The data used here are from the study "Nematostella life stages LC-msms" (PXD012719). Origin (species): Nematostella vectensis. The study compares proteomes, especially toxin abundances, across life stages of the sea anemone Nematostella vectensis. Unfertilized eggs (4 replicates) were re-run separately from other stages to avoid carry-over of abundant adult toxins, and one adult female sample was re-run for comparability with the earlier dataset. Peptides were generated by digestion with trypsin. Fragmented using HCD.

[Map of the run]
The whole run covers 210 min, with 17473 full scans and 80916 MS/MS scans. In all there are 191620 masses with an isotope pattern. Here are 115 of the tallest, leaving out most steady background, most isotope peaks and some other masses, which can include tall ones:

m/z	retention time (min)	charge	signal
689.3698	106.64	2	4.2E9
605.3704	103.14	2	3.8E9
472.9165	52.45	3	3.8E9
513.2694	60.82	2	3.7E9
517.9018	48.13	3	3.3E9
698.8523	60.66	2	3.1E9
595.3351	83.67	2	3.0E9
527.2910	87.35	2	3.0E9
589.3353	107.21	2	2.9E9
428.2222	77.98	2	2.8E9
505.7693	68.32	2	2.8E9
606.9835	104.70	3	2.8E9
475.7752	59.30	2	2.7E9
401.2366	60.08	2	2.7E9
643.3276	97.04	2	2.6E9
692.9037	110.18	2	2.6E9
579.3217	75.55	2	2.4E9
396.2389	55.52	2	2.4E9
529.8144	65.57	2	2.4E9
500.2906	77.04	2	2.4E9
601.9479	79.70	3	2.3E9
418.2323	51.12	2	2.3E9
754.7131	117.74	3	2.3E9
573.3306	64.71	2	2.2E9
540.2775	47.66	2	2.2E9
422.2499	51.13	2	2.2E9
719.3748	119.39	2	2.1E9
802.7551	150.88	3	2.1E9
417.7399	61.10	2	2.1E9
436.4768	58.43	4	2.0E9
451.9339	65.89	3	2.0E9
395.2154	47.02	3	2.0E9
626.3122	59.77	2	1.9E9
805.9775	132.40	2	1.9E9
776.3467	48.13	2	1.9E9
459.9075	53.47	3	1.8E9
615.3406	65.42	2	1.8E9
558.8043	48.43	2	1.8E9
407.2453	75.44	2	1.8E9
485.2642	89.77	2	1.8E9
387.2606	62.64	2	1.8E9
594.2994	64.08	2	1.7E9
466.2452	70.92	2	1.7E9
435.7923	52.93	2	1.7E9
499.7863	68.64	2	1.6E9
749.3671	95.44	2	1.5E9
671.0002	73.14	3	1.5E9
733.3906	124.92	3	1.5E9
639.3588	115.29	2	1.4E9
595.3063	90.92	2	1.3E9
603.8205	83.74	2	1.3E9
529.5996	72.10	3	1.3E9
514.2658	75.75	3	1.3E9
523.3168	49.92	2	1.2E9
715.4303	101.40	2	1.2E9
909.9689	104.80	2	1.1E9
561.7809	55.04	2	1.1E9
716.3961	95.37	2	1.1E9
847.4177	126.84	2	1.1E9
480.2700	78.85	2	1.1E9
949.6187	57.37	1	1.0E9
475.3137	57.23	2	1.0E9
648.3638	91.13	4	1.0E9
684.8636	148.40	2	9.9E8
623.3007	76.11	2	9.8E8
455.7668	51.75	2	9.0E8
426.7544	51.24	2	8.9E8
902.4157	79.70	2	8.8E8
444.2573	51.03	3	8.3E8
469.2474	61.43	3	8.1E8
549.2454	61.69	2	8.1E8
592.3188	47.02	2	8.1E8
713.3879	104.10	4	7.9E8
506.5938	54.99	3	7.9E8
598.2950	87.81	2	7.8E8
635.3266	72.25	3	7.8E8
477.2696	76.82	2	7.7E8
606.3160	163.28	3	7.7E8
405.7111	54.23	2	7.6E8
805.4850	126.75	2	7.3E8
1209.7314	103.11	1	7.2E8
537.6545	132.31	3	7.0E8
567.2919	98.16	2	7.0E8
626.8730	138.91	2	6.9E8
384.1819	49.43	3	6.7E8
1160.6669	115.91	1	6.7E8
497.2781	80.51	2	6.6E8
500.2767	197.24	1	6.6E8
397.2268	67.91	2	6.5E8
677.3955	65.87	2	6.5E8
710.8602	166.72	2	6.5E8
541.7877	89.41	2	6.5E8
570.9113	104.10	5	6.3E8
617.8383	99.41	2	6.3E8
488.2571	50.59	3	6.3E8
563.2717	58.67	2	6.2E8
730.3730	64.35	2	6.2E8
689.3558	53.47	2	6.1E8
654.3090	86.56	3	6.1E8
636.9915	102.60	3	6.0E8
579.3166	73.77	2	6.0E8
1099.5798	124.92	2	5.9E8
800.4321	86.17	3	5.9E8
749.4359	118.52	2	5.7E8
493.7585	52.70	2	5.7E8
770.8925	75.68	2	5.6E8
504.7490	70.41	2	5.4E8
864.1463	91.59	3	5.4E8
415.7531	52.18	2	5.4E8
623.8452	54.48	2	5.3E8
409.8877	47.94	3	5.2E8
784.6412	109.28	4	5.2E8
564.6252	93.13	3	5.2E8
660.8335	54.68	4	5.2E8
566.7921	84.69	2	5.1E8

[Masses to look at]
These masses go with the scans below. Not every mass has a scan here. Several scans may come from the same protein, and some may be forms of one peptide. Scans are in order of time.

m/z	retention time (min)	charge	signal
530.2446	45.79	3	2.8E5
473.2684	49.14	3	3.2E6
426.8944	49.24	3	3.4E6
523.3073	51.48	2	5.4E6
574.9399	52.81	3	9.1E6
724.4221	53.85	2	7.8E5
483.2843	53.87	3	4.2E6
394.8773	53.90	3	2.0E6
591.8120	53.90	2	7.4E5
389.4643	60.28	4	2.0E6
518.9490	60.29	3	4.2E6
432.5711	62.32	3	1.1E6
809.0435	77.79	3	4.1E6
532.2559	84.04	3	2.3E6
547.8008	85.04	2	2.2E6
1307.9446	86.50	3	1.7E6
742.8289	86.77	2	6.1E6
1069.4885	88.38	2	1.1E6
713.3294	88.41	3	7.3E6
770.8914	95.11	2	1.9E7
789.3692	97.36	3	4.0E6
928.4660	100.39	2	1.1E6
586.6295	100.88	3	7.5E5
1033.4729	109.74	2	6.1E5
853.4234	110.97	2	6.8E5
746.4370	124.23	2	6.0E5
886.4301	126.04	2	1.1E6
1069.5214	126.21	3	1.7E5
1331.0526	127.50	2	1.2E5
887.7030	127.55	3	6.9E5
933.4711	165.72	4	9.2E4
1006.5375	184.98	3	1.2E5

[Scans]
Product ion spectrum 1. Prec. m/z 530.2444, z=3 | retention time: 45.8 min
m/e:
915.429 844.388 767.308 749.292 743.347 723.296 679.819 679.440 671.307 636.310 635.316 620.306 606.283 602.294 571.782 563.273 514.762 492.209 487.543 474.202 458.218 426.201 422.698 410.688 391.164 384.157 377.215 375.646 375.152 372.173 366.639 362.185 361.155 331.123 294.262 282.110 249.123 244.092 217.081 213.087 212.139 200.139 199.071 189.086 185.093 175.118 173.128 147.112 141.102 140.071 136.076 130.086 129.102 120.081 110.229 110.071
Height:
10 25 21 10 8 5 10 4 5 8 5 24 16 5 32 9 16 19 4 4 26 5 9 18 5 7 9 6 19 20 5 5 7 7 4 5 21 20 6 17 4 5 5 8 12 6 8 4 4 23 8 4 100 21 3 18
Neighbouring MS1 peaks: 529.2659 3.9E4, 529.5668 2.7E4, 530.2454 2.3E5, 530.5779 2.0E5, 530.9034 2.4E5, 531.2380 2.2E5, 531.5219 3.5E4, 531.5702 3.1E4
Peptide matches: {"ETSENLATHNDTTR": 0.99}
From: (3R)-3-hydroxyacyl-CoA dehydrogenase (NEMVEDRAFT_v1g241360, A7RXH2)
Fragment assignments:
| m/z | ion |
|---|---|
| 110.071 | imm(H) |
| 175.118 | y1 |
| 213.087 | b2-H2O |
| 331.123 | int(SEN) |
| 372.173 | y6++ |
| 377.215 | y3 |
| 422.698 | y7++ |
| 458.218 | y8++ |
| 514.762 | y9++ |
| 563.273 | y10-NH3++ |
| 571.782 | y10++ |
| 606.283 | y5 |
| 636.310 | y11++ |
| 671.307 | y12-NH3++ |
| 679.819 | y12++ |
| 743.347 | y6 |
| 844.388 | y7 |
| 915.429 | y8 |

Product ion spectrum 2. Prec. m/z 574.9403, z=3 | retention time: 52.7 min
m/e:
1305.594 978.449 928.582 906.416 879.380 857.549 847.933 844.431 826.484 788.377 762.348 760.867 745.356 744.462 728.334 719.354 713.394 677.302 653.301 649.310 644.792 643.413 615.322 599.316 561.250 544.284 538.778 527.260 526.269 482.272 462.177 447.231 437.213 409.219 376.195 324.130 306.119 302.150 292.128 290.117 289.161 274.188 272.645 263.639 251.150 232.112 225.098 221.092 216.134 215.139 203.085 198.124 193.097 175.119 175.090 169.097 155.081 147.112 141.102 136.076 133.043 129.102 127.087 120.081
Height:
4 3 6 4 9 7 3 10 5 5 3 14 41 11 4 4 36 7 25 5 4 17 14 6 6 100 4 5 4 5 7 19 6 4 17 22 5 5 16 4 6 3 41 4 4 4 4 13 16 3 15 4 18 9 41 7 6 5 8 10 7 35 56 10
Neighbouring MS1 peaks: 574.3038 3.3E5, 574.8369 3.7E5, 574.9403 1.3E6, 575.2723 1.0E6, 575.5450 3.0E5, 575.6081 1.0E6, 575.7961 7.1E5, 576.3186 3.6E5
Peptide matches: {"AMSKP(ox)GFC(cam)VNAPASGGR": 0.70, "AMSKPGFC(cam)VNAP(ox)ASGGR": 0.25}
Same sequence; the site is what is uncertain.
From: Myotrophin (NEMVEDRAFT_v1g242297, A7S233)
Fragment assignments (best match):
| m/z | ion |
|---|---|
| 120.081 | imm(F) |
| 133.043 | imm(C(cam)) |
| 141.102 | int(AP-CO) |
| 169.097 | int(AP) |
| 175.090 | a2 |
| 175.119 | y1 |
| 198.124 | int(SK-H2O) |
| 203.085 | b2 |
| 216.134 | int(SK) |
| 263.639 | y6-H2O++ |
| 272.645 | y6++ |
| 289.161 | y3 |
| 290.117 | b3 |
| 376.195 | y4 |
| 447.231 | y5 |
| 526.269 | y6-H2O |
| 527.260 | y6-NH3 |
| 544.284 | y6 |
| 615.322 | y7 |
| 644.792 | y13-NH3++ |
| 653.301 | y13++ |
| 760.867 | y15++ |
| 1305.594 | y13 |

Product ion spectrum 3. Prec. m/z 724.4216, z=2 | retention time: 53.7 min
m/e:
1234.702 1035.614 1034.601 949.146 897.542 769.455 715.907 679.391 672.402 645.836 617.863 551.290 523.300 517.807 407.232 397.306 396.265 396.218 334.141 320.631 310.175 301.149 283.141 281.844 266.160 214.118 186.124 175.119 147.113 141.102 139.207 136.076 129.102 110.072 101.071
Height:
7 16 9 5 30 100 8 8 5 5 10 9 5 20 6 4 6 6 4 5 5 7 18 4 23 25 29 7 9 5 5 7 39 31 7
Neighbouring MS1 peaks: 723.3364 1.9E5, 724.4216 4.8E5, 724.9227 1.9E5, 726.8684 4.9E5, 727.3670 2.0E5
Peptide matches: {"NVSLHKPALEALR": 0.99}
From: RPN1 N-terminal domain-containing protein (NEMVEDRAFT_v1g156512, A8DVJ2)
Fragment assignments:
| m/z | ion |
|---|---|
| 110.072 | imm(H) |
| 175.119 | y1 |
| 186.124 | a2 |
| 214.118 | b2 |
| 266.160 | int(HK) |
| 283.141 | b3-H2O |
| 301.149 | b3 |
| 396.218 | b4-H2O |
| 517.807 | y9++ |
| 523.300 | a5 |
| 551.290 | b5 |
| 617.863 | y11++ |
| 672.402 | y6 |
| 679.391 | b6 |
| 715.907 | parent-NH3++ |
| 769.455 | y7 |
| 897.542 | y8 |
| 1034.601 | y9 |

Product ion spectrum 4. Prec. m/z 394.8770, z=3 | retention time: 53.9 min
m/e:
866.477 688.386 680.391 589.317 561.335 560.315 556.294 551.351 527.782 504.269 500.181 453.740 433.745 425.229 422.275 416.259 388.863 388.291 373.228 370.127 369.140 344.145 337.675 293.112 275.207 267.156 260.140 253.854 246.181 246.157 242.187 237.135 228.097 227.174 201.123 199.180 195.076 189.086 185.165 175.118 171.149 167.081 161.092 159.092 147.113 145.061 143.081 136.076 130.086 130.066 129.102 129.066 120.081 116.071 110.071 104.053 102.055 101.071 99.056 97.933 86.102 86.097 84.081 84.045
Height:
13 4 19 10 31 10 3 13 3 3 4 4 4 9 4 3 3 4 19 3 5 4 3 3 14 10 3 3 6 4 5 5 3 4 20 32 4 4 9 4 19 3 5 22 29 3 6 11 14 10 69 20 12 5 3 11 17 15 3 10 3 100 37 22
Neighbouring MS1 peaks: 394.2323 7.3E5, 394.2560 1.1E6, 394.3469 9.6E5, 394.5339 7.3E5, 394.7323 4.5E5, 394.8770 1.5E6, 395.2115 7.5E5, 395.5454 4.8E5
Peptide matches: {"AGSTWEYLKK": 0.99}
From: ADF-H domain-containing protein (NEMVEDRAFT_v1g236760, A7RYS8)
Fragment assignments:
| m/z | ion |
|---|---|
| 84.045 | imm(E-H2O) |
| 84.081 | imm(K-NH3) |
| 86.097 | imm(L/I) |
| 101.071 | a2 |
| 102.055 | imm(E) |
| 129.066 | b2 |
| 129.102 | y1-H2O |
| 130.086 | y1-NH3 |
| 136.076 | imm(Y) |
| 147.113 | y1 |
| 159.092 | imm(W) |
| 275.207 | y2 |
| 388.291 | y3 |
| 425.229 | y6-NH3++ |
| 433.745 | y6++ |
| 527.782 | y8++ |
| 551.351 | y4 |
| 556.294 | y9++ |
| 680.391 | y5 |
| 866.477 | y6 |

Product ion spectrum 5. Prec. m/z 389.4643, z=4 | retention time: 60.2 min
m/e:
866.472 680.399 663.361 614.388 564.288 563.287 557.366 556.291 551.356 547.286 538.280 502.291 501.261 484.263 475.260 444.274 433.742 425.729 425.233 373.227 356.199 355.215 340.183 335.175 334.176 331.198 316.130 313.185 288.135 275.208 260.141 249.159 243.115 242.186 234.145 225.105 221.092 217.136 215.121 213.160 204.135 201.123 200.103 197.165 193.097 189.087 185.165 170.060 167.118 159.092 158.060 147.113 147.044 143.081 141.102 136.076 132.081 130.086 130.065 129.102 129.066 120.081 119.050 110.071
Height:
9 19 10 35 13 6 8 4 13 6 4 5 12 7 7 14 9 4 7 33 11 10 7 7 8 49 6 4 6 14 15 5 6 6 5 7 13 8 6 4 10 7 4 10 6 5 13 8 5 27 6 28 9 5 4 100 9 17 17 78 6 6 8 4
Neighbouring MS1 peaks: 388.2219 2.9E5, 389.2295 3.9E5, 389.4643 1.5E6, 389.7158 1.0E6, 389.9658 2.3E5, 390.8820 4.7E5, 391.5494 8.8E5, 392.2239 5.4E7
Relative to scan 4, this peptide measures about 372.22 Da heavier. Recurring here: that scan's y1, y2, y4, y5, y6, y6++ and y9++.
Peptide matches: {"KMLAGSTWEYLKK": 0.99}
From: ADF-H domain-containing protein (NEMVEDRAFT_v1g236760, A7RYS8)
Fragment assignments:
| m/z | ion |
|---|---|
| 129.066 | int(AG) |
| 129.102 | y1-H2O |
| 130.086 | y1-NH3 |
| 136.076 | imm(Y) |
| 147.113 | y1 |
| 159.092 | imm(W) |
| 189.087 | int(ST) |
| 242.186 | int(LK) |
| 243.115 | b2-NH3 |
| 260.141 | b2 |
| 275.208 | y2 |
| 288.135 | int(TW) |
| 316.130 | int(WE) |
| 355.215 | b3-H2O |
| 356.199 | b3-NH3 |
| 373.227 | b3 |
| 425.233 | y6-NH3++ |
| 433.742 | y6++ |
| 475.260 | y7-H2O++ |
| 484.263 | y7++ |
| 547.286 | y9-H2O++ |
| 551.356 | y4 |
| 556.291 | y9++ |
| 663.361 | y5-NH3 |
| 680.399 | y5 |
| 866.472 | y6 |

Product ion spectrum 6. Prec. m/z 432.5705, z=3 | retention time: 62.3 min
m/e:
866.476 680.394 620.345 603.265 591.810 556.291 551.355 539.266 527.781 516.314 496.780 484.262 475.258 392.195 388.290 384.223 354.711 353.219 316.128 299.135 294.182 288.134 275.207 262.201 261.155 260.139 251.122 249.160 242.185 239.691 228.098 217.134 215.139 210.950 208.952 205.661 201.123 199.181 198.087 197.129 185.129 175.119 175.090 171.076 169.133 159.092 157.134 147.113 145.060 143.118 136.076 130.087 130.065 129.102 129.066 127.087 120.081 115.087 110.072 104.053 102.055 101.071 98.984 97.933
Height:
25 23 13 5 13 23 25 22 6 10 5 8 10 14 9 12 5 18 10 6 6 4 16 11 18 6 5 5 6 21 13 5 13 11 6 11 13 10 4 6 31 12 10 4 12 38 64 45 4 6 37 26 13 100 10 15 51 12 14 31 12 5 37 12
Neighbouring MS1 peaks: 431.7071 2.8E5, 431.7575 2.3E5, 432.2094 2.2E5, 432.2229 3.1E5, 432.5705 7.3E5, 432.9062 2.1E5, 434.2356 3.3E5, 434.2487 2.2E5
Against scan 4, the neutral mass is about 113.08 Da heavier. Recurring here: scan 4's y1, y2, y3, y4, y5, y6, y8++ and y9++.
Peptide matches: {"LAGSTWEYLKK": 0.99}
From: ADF-H domain-containing protein (NEMVEDRAFT_v1g236760, A7RYS8)
Fragment assignments:
| m/z | ion |
|---|---|
| 102.055 | imm(E) |
| 129.102 | y1-H2O |
| 130.087 | y1-NH3 |
| 136.076 | imm(Y) |
| 147.113 | y1 |
| 157.134 | a2 |
| 159.092 | imm(W) |
| 185.129 | b2 |
| 275.207 | y2 |
| 388.290 | y3 |
| 475.258 | y7-H2O++ |
| 484.262 | y7++ |
| 527.781 | y8++ |
| 551.355 | y4 |
| 556.291 | y9++ |
| 591.810 | y10++ |
| 680.394 | y5 |
| 866.476 | y6 |

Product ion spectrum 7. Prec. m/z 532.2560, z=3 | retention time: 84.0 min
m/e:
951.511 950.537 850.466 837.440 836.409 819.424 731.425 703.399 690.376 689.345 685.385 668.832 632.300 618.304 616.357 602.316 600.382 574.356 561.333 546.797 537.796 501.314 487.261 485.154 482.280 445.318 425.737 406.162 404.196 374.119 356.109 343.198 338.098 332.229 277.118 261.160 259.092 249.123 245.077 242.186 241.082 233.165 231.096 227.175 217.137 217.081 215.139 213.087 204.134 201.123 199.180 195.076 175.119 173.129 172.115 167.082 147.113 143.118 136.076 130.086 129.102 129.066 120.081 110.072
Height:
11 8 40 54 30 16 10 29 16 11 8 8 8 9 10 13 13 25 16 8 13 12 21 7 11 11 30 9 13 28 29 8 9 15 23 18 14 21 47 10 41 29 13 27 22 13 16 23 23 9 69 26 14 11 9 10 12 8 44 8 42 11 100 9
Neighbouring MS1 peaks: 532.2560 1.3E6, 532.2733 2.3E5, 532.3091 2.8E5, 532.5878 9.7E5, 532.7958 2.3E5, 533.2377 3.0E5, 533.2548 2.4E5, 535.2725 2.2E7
Peptide matches: {"EEDEEIFEELKGK": 0.99}
From: ADF-H domain-containing protein (NEMVEDRAFT_v1g236760, A7RYS8)
Fragment assignments:
| m/z | ion |
|---|---|
| 120.081 | imm(F) |
| 129.102 | y1-H2O |
| 130.086 | y1-NH3 |
| 147.113 | y1 |
| 204.134 | y2 |
| 231.096 | a2 |
| 241.082 | b2-H2O |
| 259.092 | b2 |
| 332.229 | y3 |
| 343.198 | y6-H2O++ |
| 356.109 | b3-H2O |
| 374.119 | b3 |
| 406.162 | int(FEE) |
| 425.737 | y7++ |
| 445.318 | y4 |
| 482.280 | y8++ |
| 485.154 | b4-H2O |
| 537.796 | y9-H2O++ |
| 546.797 | y9++ |
| 574.356 | y5 |
| 602.316 | y10-H2O++ |
| 668.832 | y11++ |
| 685.385 | y6-H2O |
| 703.399 | y6 |
| 850.466 | y7 |

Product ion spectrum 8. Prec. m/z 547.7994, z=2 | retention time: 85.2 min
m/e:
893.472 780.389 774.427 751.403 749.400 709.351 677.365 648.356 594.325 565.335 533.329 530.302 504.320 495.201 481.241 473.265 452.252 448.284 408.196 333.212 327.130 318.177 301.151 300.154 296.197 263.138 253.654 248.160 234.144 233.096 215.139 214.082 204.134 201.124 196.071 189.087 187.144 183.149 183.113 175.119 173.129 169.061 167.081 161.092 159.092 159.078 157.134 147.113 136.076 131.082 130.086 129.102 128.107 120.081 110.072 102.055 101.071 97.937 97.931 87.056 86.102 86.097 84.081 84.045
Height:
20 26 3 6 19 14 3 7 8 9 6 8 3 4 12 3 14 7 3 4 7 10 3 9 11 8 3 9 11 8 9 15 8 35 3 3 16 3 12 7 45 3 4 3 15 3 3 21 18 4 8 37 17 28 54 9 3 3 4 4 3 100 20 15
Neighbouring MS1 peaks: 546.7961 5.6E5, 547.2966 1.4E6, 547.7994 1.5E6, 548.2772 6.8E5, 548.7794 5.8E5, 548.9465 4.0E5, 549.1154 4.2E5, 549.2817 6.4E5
Peptide matches: no reliable match

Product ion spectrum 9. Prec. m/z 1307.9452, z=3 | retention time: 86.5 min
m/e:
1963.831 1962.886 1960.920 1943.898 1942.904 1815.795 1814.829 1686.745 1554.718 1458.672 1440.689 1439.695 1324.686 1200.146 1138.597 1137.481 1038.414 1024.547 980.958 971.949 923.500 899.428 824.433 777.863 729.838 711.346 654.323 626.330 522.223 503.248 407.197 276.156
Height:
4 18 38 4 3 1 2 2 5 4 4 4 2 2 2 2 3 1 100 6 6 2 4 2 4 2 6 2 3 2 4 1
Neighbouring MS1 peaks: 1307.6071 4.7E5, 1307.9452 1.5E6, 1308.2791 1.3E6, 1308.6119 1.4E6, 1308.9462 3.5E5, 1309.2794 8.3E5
Peptide matches: no reliable match

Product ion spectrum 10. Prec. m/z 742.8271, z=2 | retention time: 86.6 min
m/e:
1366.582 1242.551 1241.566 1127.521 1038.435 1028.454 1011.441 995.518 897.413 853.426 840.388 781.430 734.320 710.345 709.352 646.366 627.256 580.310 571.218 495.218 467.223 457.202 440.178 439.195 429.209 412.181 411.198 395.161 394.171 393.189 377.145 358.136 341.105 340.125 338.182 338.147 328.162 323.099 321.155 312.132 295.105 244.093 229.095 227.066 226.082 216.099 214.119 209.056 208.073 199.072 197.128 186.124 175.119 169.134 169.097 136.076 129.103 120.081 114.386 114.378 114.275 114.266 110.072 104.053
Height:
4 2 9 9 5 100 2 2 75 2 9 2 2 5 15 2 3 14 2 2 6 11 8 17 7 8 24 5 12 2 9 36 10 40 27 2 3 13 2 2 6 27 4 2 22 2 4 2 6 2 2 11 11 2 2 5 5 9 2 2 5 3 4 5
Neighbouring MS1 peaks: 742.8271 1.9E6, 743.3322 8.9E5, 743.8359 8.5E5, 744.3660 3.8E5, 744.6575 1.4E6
Peptide matches: {"ENNVMGMELEYR": 0.99}
From: ATP synthase subunit b (NEMVEDRAFT_v1g203782, A7RXX3)
Fragment assignments:
| m/z | ion |
|---|---|
| 104.053 | imm(M) |
| 136.076 | imm(Y) |
| 175.119 | y1 |
| 186.124 | int(NV-CO) |
| 214.119 | int(NV) |
| 216.099 | a2 |
| 226.082 | b2-H2O |
| 227.066 | b2-NH3 |
| 229.095 | int(NN) |
| 244.093 | b2 |
| 321.155 | y2-NH3 |
| 328.162 | int(NNV) |
| 338.182 | y2 |
| 340.125 | b3-H2O |
| 358.136 | b3 |
| 429.209 | a4 |
| 439.195 | b4-H2O |
| 440.178 | b4-NH3 |
| 457.202 | b4 |
| 467.223 | y3 |
| 571.218 | b5-NH3 |
| 580.310 | y4 |
| 627.256 | b6-H2O |
| 709.352 | y5 |
| 734.320 | parent-NH3++ |
| 840.388 | y6 |
| 897.413 | y7 |
| 1028.454 | y8 |
| 1127.521 | y9 |
| 1241.566 | y10 |

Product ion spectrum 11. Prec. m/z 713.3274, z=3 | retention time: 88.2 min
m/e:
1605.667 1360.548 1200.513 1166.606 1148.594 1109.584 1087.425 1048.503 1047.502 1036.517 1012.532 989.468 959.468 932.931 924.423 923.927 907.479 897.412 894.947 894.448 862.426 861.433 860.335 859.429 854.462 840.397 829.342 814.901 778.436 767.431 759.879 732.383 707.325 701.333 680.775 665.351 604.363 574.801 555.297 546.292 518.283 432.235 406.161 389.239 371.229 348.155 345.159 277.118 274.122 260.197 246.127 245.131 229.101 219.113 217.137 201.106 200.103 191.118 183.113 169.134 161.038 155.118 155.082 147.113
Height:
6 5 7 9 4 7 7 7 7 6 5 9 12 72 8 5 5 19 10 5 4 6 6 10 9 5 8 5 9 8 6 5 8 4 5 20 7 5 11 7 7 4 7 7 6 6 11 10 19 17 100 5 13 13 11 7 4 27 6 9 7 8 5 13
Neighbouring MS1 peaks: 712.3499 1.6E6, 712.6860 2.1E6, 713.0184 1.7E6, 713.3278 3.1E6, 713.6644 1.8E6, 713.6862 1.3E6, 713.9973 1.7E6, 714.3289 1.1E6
Peptide matches: {"C(cam)LANNREEDEEIFEELK": 0.99}
From: ADF-H domain-containing protein (NEMVEDRAFT_v1g236760, A7RYS8)
Fragment assignments:
| m/z | ion |
|---|---|
| 147.113 | y1 |
| 246.127 | a2 |
| 260.197 | y2 |
| 274.122 | b2 |
| 277.118 | int(FE) |
| 345.159 | b3 |
| 371.229 | y3-H2O |
| 389.239 | y3 |
| 406.161 | int(FEE) |
| 518.283 | y4 |
| 665.351 | y5 |
| 680.775 | b11++ |
| 707.325 | parent-H2O+++ |
| 778.436 | y6 |
| 840.397 | y13++ |
| 897.412 | y14++ |
| 907.479 | y7 |
| 923.927 | y15-H2O++ |
| 924.423 | y15-NH3++ |
| 932.931 | y15++ |
| 989.468 | y16++ |
| 1036.517 | y8 |
| 1360.548 | b11 |
Another precursor seems to contribute: AFEAAQVQDKWEQTAWAR (3+, m/z 712.35): b2 219.113, b3 348.155, y3 432.235, y6 732.383, y8 1047.502

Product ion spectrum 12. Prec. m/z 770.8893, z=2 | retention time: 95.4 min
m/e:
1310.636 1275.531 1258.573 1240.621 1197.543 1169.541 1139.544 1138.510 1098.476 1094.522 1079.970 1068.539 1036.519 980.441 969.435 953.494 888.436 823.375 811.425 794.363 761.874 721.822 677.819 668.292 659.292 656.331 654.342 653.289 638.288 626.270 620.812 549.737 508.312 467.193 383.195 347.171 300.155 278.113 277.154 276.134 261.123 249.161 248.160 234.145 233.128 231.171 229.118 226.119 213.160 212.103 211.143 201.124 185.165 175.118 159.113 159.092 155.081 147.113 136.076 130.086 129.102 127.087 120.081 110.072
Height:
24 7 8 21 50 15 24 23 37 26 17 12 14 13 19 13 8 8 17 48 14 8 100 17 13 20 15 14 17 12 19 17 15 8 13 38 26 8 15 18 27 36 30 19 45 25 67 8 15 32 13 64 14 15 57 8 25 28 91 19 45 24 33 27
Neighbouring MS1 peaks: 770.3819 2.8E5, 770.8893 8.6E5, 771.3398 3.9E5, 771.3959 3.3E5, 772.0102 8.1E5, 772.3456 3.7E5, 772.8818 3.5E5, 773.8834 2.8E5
Peptide matches: unidentified

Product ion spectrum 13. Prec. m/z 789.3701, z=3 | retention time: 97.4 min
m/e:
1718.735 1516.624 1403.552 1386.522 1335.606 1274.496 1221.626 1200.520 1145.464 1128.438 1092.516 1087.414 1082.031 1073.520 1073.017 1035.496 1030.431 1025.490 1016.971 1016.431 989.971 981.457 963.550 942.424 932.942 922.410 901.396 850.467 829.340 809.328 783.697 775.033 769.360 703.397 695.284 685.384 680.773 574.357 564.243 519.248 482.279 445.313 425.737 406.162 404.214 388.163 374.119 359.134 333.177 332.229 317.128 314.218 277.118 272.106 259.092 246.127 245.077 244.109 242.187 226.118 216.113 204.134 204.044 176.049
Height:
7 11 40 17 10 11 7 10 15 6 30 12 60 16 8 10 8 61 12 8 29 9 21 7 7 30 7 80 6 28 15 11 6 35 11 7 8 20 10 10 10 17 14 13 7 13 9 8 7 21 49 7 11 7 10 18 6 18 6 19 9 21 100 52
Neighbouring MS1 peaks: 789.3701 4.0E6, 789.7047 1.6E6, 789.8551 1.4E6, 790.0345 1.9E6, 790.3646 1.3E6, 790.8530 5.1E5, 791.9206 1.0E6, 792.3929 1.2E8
Relative to scan 7, the neutral mass is about 771.34 Da heavier. Recurring here: scan 7's y2, y3, y4, y5, y6, y7, y7++ and y8++. Shifted by that mass: scan 7's b2 to 1030.431 (b8 here), b3 to 1145.464 (b9 here).
Peptide matches: {"(carb)-C(cam)LANNREEDEEIFEELKGK": 0.90}
From: ADF-H domain-containing protein (NEMVEDRAFT_v1g236760, A7RYS8)
Fragment assignments:
| m/z | ion |
|---|---|
| 176.049 | a1 |
| 204.044 | b1 |
| 204.134 | y2 |
| 242.187 | int(LK) |
| 245.077 | int(ED) |
| 259.092 | int(EE) |
| 277.118 | int(FE) |
| 314.218 | y3-H2O |
| 317.128 | b2 |
| 332.229 | y3 |
| 374.119 | int(EED) |
| 388.163 | b3 |
| 406.162 | int(FEE) |
| 425.737 | y7++ |
| 445.313 | y4 |
| 482.279 | y8++ |
| 519.248 | int(EEIF) |
| 574.357 | y5 |
| 685.384 | y6-H2O |
| 703.397 | y6 |
| 783.697 | parent-NH3+++ |
| 850.467 | y7 |
| 901.396 | b7 |
| 932.942 | y15++ |
| 963.550 | y8 |
| 981.457 | y16-NH3++ |
| 989.971 | y16++ |
| 1016.971 | y17-NH3++ |
| 1025.490 | y17++ |
| 1030.431 | b8 |
| 1073.017 | y18-H2O++ |
| 1073.520 | y18-NH3++ |
| 1082.031 | y18++ |
| 1128.438 | b9-NH3 |
| 1145.464 | b9 |
| 1221.626 | y10 |
| 1274.496 | b10 |
| 1386.522 | b11-NH3 |
| 1403.552 | b11 |
| 1516.624 | b12 |

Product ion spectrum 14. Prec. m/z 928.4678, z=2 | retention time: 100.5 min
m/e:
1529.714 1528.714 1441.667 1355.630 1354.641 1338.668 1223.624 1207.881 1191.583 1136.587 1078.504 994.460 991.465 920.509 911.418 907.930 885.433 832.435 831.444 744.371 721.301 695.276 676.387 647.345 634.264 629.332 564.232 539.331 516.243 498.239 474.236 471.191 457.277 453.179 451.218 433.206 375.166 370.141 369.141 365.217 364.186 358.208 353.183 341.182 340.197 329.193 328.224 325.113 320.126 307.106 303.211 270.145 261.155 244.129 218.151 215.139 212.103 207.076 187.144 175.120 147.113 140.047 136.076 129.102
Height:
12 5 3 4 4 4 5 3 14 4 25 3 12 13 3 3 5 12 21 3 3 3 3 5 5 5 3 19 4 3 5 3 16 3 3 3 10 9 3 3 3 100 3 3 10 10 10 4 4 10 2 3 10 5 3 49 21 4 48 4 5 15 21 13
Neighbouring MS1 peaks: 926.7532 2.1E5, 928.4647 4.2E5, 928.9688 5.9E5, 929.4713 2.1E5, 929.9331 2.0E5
Peptide matches: {"TLLSSYLSC(cam)PNYVPNK": 0.99}
From: ATP-citrate synthase (NEMVEDRAFT_v1g211386, A7SFA3)
Fragment assignments:
| m/z | ion |
|---|---|
| 129.102 | y1-H2O |
| 136.076 | imm(Y) |
| 147.113 | y1 |
| 187.144 | a2 |
| 212.103 | int(PN) |
| 215.139 | b2 |
| 244.129 | y2-NH3 |
| 261.155 | y2 |
| 328.224 | b3 |
| 340.197 | y3-H2O |
| 341.182 | y3-NH3 |
| 358.208 | y3 |
| 364.186 | int(SYL) |
| 375.166 | int(PNY) |
| 451.218 | int(LSSY) |
| 457.277 | y4 |
| 474.236 | int(PNYV) |
| 647.345 | b6-H2O |
| 831.444 | y7 |
| 991.465 | y8 |
| 1078.504 | y9 |
| 1191.583 | y10 |
| 1354.641 | y11 |
| 1441.667 | y12 |
| 1528.714 | y13 |

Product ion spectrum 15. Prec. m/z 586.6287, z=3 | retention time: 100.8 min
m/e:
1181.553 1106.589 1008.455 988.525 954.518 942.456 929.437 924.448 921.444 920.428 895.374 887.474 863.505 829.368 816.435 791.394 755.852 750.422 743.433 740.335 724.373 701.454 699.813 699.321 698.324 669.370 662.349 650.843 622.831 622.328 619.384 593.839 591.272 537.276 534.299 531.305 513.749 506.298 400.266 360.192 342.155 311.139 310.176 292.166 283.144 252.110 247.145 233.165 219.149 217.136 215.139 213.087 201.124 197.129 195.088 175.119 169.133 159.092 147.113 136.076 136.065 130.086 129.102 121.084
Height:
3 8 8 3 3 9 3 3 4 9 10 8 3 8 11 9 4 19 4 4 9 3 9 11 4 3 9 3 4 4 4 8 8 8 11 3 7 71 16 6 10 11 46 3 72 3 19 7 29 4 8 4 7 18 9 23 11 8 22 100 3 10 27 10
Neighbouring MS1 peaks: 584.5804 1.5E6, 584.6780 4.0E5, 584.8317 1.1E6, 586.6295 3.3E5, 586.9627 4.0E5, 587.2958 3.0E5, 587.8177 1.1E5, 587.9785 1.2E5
Peptide matches: {"FYFGHNEIMIPVYK": 0.99}
From: ATP-citrate synthase (NEMVEDRAFT_v1g211386, A7SFA3)
Fragment assignments:
| m/z | ion |
|---|---|
| 129.102 | y1-H2O |
| 130.086 | y1-NH3 |
| 136.076 | imm(Y) |
| 147.113 | y1 |
| 169.133 | int(PV-CO) |
| 195.088 | int(GH) |
| 197.129 | int(PV) |
| 252.110 | int(HN) |
| 283.144 | a2 |
| 292.166 | y2-H2O |
| 310.176 | y2 |
| 311.139 | b2 |
| 342.155 | int(FGH) |
| 360.192 | int(PVY) |
| 506.298 | y4 |
| 619.384 | y5 |
| 622.328 | y10++ |
| 622.831 | y10++ 13C |
| 650.843 | y11++ |
| 724.373 | y12++ |
| 750.422 | y6 |
| 863.505 | y7 |
| 895.374 | b7 |
| 1008.455 | b8 |
| 1106.589 | y9 |

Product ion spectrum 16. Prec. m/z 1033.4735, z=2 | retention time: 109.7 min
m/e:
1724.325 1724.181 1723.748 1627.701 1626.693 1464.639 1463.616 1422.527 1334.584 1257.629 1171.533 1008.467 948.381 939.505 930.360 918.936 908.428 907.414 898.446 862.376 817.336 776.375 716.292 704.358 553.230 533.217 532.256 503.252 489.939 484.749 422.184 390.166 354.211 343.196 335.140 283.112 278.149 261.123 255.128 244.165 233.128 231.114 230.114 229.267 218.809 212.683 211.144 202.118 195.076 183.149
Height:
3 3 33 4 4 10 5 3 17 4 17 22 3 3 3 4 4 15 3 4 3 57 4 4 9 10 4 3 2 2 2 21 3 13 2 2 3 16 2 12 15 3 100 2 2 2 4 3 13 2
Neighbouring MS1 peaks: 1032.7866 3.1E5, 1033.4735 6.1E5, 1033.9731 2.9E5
Peptide matches: {"TQLPYEYYTMPFC(cam)QPK": 0.99}
From: Transmembrane 9 superfamily member (NEMVEDRAFT_v1g240907, A7RV70)
Fragment assignments:
| m/z | ion |
|---|---|
| 183.149 | int(LP-CO) |
| 202.118 | a2 |
| 211.144 | int(LP) |
| 230.114 | b2 |
| 233.128 | int(PY-CO) |
| 244.165 | y2 |
| 261.123 | int(PY) |
| 343.196 | b3 |
| 354.211 | y3-H2O |
| 390.166 | int(PYE) |
| 503.252 | int(LPYE) |
| 532.256 | y4 |
| 533.217 | int(PFC(cam)Q) |
| 553.230 | int(PYEY) |
| 716.292 | int(PYEYY) |
| 776.375 | y6 |
| 817.336 | int(PYEYYT) |
| 862.376 | y13++ |
| 907.414 | y7 |
| 1008.467 | y8 |
| 1171.533 | y9 |
| 1334.584 | y10 |
| 1463.616 | y11 |
| 1626.693 | y12 |
| 1627.701 | y12 13C |
| 1723.748 | y13 |

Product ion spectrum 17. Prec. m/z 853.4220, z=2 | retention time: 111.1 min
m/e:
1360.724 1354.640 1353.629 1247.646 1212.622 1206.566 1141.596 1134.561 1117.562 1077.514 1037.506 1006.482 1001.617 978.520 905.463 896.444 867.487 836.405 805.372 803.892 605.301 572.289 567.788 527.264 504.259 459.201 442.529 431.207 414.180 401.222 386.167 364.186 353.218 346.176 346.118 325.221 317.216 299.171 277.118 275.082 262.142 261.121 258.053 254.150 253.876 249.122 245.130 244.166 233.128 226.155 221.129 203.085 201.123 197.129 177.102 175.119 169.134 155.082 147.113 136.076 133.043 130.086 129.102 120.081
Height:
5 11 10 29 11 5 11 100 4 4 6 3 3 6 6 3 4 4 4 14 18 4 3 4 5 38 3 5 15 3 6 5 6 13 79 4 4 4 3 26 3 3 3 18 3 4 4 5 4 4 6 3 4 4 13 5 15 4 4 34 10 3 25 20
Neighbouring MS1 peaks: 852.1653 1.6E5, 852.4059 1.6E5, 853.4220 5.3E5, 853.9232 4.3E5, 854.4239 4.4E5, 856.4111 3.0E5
Peptide matches: {"C(cam)NAILPGFIDTPMTR": 0.99}
From: (3R)-3-hydroxyacyl-CoA dehydrogenase (NEMVEDRAFT_v1g241360, A7RXH2)
Fragment assignments:
| m/z | ion |
|---|---|
| 120.081 | imm(F) |
| 133.043 | a1 |
| 155.082 | int(PG) |
| 175.119 | y1 |
| 258.053 | b2-NH3 |
| 275.082 | b2 |
| 299.171 | int(NAI) |
| 346.118 | b3 |
| 431.207 | a4 |
| 459.201 | b4 |
| 504.259 | y4 |
| 567.788 | y10++ |
| 572.289 | b5 |
| 605.301 | y5 |
| 1037.506 | y9 |
| 1134.561 | y10 |
| 1247.646 | y11 |
| 1360.724 | y12 |

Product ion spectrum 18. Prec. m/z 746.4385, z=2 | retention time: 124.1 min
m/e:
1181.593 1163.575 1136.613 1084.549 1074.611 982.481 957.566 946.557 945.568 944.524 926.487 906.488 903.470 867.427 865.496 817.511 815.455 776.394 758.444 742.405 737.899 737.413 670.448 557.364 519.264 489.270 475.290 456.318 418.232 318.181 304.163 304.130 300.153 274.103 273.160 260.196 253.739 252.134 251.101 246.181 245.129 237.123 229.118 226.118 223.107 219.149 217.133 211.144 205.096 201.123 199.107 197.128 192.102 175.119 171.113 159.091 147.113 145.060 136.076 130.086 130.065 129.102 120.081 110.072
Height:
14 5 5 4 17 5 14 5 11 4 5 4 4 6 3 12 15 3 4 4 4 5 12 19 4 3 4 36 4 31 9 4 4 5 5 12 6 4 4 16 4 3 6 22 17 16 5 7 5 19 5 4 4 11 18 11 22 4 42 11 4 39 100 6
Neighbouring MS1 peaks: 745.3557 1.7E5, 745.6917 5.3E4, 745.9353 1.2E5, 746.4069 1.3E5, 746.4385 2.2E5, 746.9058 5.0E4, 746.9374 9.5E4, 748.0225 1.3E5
Peptide matches: {"LGFVEQFITPIVK selected as M+1": 0.99}
From: DNA topoisomerase (ATP-hydrolyzing) (NEMVEDRAFT_v1g94213, A7RUU4)
Fragment assignments:
| m/z | ion |
|---|---|
| 120.081 | imm(F) |
| 129.102 | y1-H2O |
| 130.086 | y1-NH3 |
| 147.113 | y1 |
| 171.113 | b2 |
| 199.107 | int(TP) |
| 201.123 | int(VE-CO) |
| 205.096 | int(GF) |
| 211.144 | int(PI) |
| 229.118 | int(VE) |
| 246.181 | y2 |
| 304.163 | int(GFV) |
| 318.181 | b3 |
| 456.318 | y4 |
| 557.364 | y5 |
| 670.448 | y6 |
| 737.413 | parent-NH3++ |
| 817.511 | y7 |
| 945.568 | y8 |
| 1074.611 | y9 |

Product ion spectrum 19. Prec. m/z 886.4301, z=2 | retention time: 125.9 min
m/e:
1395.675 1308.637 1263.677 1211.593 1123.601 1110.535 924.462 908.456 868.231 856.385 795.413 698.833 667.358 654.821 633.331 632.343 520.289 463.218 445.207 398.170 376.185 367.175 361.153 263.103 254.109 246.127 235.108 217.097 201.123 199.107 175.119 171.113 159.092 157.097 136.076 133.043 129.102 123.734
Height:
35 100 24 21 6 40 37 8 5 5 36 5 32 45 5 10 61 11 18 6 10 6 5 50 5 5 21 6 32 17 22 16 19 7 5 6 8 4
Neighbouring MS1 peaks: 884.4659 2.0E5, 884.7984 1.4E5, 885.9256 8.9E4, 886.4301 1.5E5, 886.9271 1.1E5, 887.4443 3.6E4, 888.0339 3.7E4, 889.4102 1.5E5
Peptide matches: not identified

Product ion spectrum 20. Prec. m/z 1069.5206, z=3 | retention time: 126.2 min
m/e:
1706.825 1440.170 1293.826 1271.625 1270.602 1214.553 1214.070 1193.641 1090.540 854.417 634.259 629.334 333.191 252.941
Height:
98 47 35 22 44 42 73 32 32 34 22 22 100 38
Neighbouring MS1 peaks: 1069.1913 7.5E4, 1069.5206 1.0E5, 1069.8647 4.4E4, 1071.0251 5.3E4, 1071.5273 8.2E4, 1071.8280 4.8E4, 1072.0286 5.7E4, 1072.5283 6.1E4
Peptide matches: {"TLLSSYLSC(cam)PNYVPNKFVEITNDTDWK selected as M+2": 0.55, "other": 0.45}
From: ATP-citrate synthase (NEMVEDRAFT_v1g211386, A7SFA3), if the peptide is right
Fragment assignments:
| m/z | ion |
|---|---|
| 333.191 | y2 |
| 1090.540 | y18++ |
| 1214.070 | y20++ |
| 1270.602 | y21++ |
| 1706.825 | y14 |

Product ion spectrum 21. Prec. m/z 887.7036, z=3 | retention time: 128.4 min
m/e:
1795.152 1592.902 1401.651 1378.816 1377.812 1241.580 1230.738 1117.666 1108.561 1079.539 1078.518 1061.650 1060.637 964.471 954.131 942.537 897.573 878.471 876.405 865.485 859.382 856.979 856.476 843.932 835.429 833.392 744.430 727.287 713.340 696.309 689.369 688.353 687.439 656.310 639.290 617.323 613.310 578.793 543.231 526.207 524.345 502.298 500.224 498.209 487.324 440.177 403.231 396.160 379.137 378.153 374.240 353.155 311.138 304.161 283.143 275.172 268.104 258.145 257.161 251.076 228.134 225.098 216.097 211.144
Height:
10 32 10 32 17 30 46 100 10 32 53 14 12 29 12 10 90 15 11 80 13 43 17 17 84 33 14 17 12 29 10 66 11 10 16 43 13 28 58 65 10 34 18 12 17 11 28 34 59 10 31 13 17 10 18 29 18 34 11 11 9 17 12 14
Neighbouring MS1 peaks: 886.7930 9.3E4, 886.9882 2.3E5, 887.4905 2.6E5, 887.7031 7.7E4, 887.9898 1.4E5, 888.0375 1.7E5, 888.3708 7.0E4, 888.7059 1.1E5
Peptide matches: {"YFEASEIC(cam)EMC(cam)YNEFADVVER": 0.99}
From: ADF-H domain-containing protein (NEMVEDRAFT_v1g236760, A7RYS8)
Fragment assignments:
| m/z | ion |
|---|---|
| 283.143 | a2 |
| 304.161 | y2 |
| 311.138 | b2 |
| 403.231 | y3 |
| 440.177 | b3 |
| 502.298 | y4 |
| 617.323 | y5 |
| 688.353 | y6 |
| 727.287 | b6 |
| 835.429 | y7 |
| 964.471 | y8 |
| 1078.518 | y9 |
| 1241.580 | y10 |

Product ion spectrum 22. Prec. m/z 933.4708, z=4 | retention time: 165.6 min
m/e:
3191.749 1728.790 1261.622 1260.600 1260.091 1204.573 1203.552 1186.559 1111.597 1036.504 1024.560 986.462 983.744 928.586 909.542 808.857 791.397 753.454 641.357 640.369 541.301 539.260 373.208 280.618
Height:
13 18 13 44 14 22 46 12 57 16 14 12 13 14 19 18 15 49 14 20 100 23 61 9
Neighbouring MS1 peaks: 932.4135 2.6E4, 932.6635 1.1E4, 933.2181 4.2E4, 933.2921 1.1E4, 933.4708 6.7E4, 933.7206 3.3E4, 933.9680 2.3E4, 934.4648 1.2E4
Peptide matches: {"SSGAHVPDSFDSLSEVIKDVYDGLVSDGVIVPAPEK selected as M+2": 0.90}
From: ATP-citrate synthase (NEMVEDRAFT_v1g211386, A7SFA3)
Fragment assignments:
| m/z | ion |
|---|---|
| 373.208 | y3 |
| 539.260 | b6 |
| 541.301 | y5 |
| 640.369 | y6 |
| 753.454 | y7 |
| 909.542 | y9 |
| 986.462 | b19++ |
| 1024.560 | y10 |
| 1111.597 | y11 |
| 1203.552 | b23++ |
| 1260.091 | b24++ |
| 1260.600 | b24++ 13C |
| 1728.790 | b17 |

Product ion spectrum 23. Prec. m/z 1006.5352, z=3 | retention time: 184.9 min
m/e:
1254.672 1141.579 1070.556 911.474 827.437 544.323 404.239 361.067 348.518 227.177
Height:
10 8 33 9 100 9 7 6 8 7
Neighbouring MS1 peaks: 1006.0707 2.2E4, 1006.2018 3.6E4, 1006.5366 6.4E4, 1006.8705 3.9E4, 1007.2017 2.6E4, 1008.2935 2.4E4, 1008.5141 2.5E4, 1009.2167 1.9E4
Peptide matches: {"LLEMLETVITYVEEVLAGSVPADNVVGR selected as M+1": 0.60, "other": 0.40}
From: Eukaryotic translation initiation factor 3 subunit F (NEMVEDRAFT_v1g230299, A7SIV6), if the peptide is right
Fragment assignments:
| m/z | ion |
|---|---|
| 227.177 | b2 |
| 544.323 | y5 |
| 827.437 | y8 |
| 911.474 | b8-H2O |
| 1070.556 | y11 |
| 1141.579 | y12 |
| 1254.672 | y13 |

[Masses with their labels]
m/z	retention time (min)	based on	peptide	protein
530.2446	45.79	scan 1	ETSENLATHNDTTR	(3R)-3-hydroxyacyl-CoA dehydrogenase (A7RXH2)
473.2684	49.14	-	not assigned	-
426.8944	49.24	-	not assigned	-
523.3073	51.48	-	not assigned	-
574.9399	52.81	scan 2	AMSKP(ox)GFC(cam)VNAPASGGR (site uncertain)	Myotrophin (A7S233)
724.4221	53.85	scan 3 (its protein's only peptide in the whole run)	NVSLHKPALEALR	RPN1 N-terminal domain-containing protein (A8DVJ2) (rests on one peptide)
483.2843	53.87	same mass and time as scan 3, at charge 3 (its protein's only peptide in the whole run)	NVSLHKPALEALR	RPN1 N-terminal domain-containing protein (A8DVJ2) (rests on one peptide)
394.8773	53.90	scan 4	AGSTWEYLKK	ADF-H domain-containing protein (A7RYS8)
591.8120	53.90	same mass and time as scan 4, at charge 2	AGSTWEYLKK	ADF-H domain-containing protein (A7RYS8)
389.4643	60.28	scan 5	KMLAGSTWEYLKK	ADF-H domain-containing protein (A7RYS8)
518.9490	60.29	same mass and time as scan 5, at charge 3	KMLAGSTWEYLKK	ADF-H domain-containing protein (A7RYS8)
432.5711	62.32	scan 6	LAGSTWEYLKK	ADF-H domain-containing protein (A7RYS8)
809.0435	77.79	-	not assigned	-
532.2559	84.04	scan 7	EEDEEIFEELKGK	ADF-H domain-containing protein (A7RYS8)
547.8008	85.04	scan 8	not assigned	-
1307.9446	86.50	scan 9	not assigned	-
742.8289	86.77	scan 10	ENNVMGMELEYR	ATP synthase subunit b (A7RXX3)
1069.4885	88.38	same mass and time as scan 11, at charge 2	C(cam)LANNREEDEEIFEELK	ADF-H domain-containing protein (A7RYS8)
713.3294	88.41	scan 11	C(cam)LANNREEDEEIFEELK	ADF-H domain-containing protein (A7RYS8)
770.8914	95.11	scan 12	not assigned	-
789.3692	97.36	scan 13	(carb)-C(cam)LANNREEDEEIFEELKGK	ADF-H domain-containing protein (A7RYS8)
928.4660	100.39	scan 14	TLLSSYLSC(cam)PNYVPNK	ATP-citrate synthase (A7SFA3)
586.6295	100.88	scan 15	FYFGHNEIMIPVYK	ATP-citrate synthase (A7SFA3)
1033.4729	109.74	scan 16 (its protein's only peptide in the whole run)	TQLPYEYYTMPFC(cam)QPK	Transmembrane 9 superfamily member (A7RV70) (rests on one peptide)
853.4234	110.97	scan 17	C(cam)NAILPGFIDTPMTR	(3R)-3-hydroxyacyl-CoA dehydrogenase (A7RXH2)
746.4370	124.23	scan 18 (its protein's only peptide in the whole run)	LGFVEQFITPIVK selected as M+1	DNA topoisomerase (ATP-hydrolyzing) (A7RUU4) (rests on one peptide)
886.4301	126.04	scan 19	not assigned	-
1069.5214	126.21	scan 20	TLLSSYLSC(cam)PNYVPNKFVEITNDTDWK selected as M+2 (uncertain)	ATP-citrate synthase (A7SFA3), if the peptide is right
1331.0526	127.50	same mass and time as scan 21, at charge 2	YFEASEIC(cam)EMC(cam)YNEFADVVER	ADF-H domain-containing protein (A7RYS8)
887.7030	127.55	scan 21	YFEASEIC(cam)EMC(cam)YNEFADVVER	ADF-H domain-containing protein (A7RYS8)
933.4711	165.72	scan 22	SSGAHVPDSFDSLSEVIKDVYDGLVSDGVIVPAPEK selected as M+2	ATP-citrate synthase (A7SFA3)
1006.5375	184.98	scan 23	LLEMLETVITYVEEVLAGSVPADNVVGR selected as M+1 (uncertain)	Eukaryotic translation initiation factor 3 subunit F (A7SIV6), if the peptide is right

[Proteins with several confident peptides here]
- Scans 1 and 17: 2 peptides of (3R)-3-hydroxyacyl-CoA dehydrogenase (NEMVEDRAFT_v1g241360, A7RXH2). These scans cover residues 49-62 and 189-203 of its 256 residues.
- Scans 4, 5, 6, 7, 11, 13 and 21: 7 peptides of ADF-H domain-containing protein (NEMVEDRAFT_v1g236760, A7RYS8). These scans cover residues 57-75, 116-128 and 136-156 of its 156 residues.
- Scans 14, 15 and 22: 3 peptides of ATP-citrate synthase (NEMVEDRAFT_v1g211386, A7SFA3). These scans cover residues 13-28, 522-535 and 762-797 of its 1089 residues. Scan 20 may belong here too.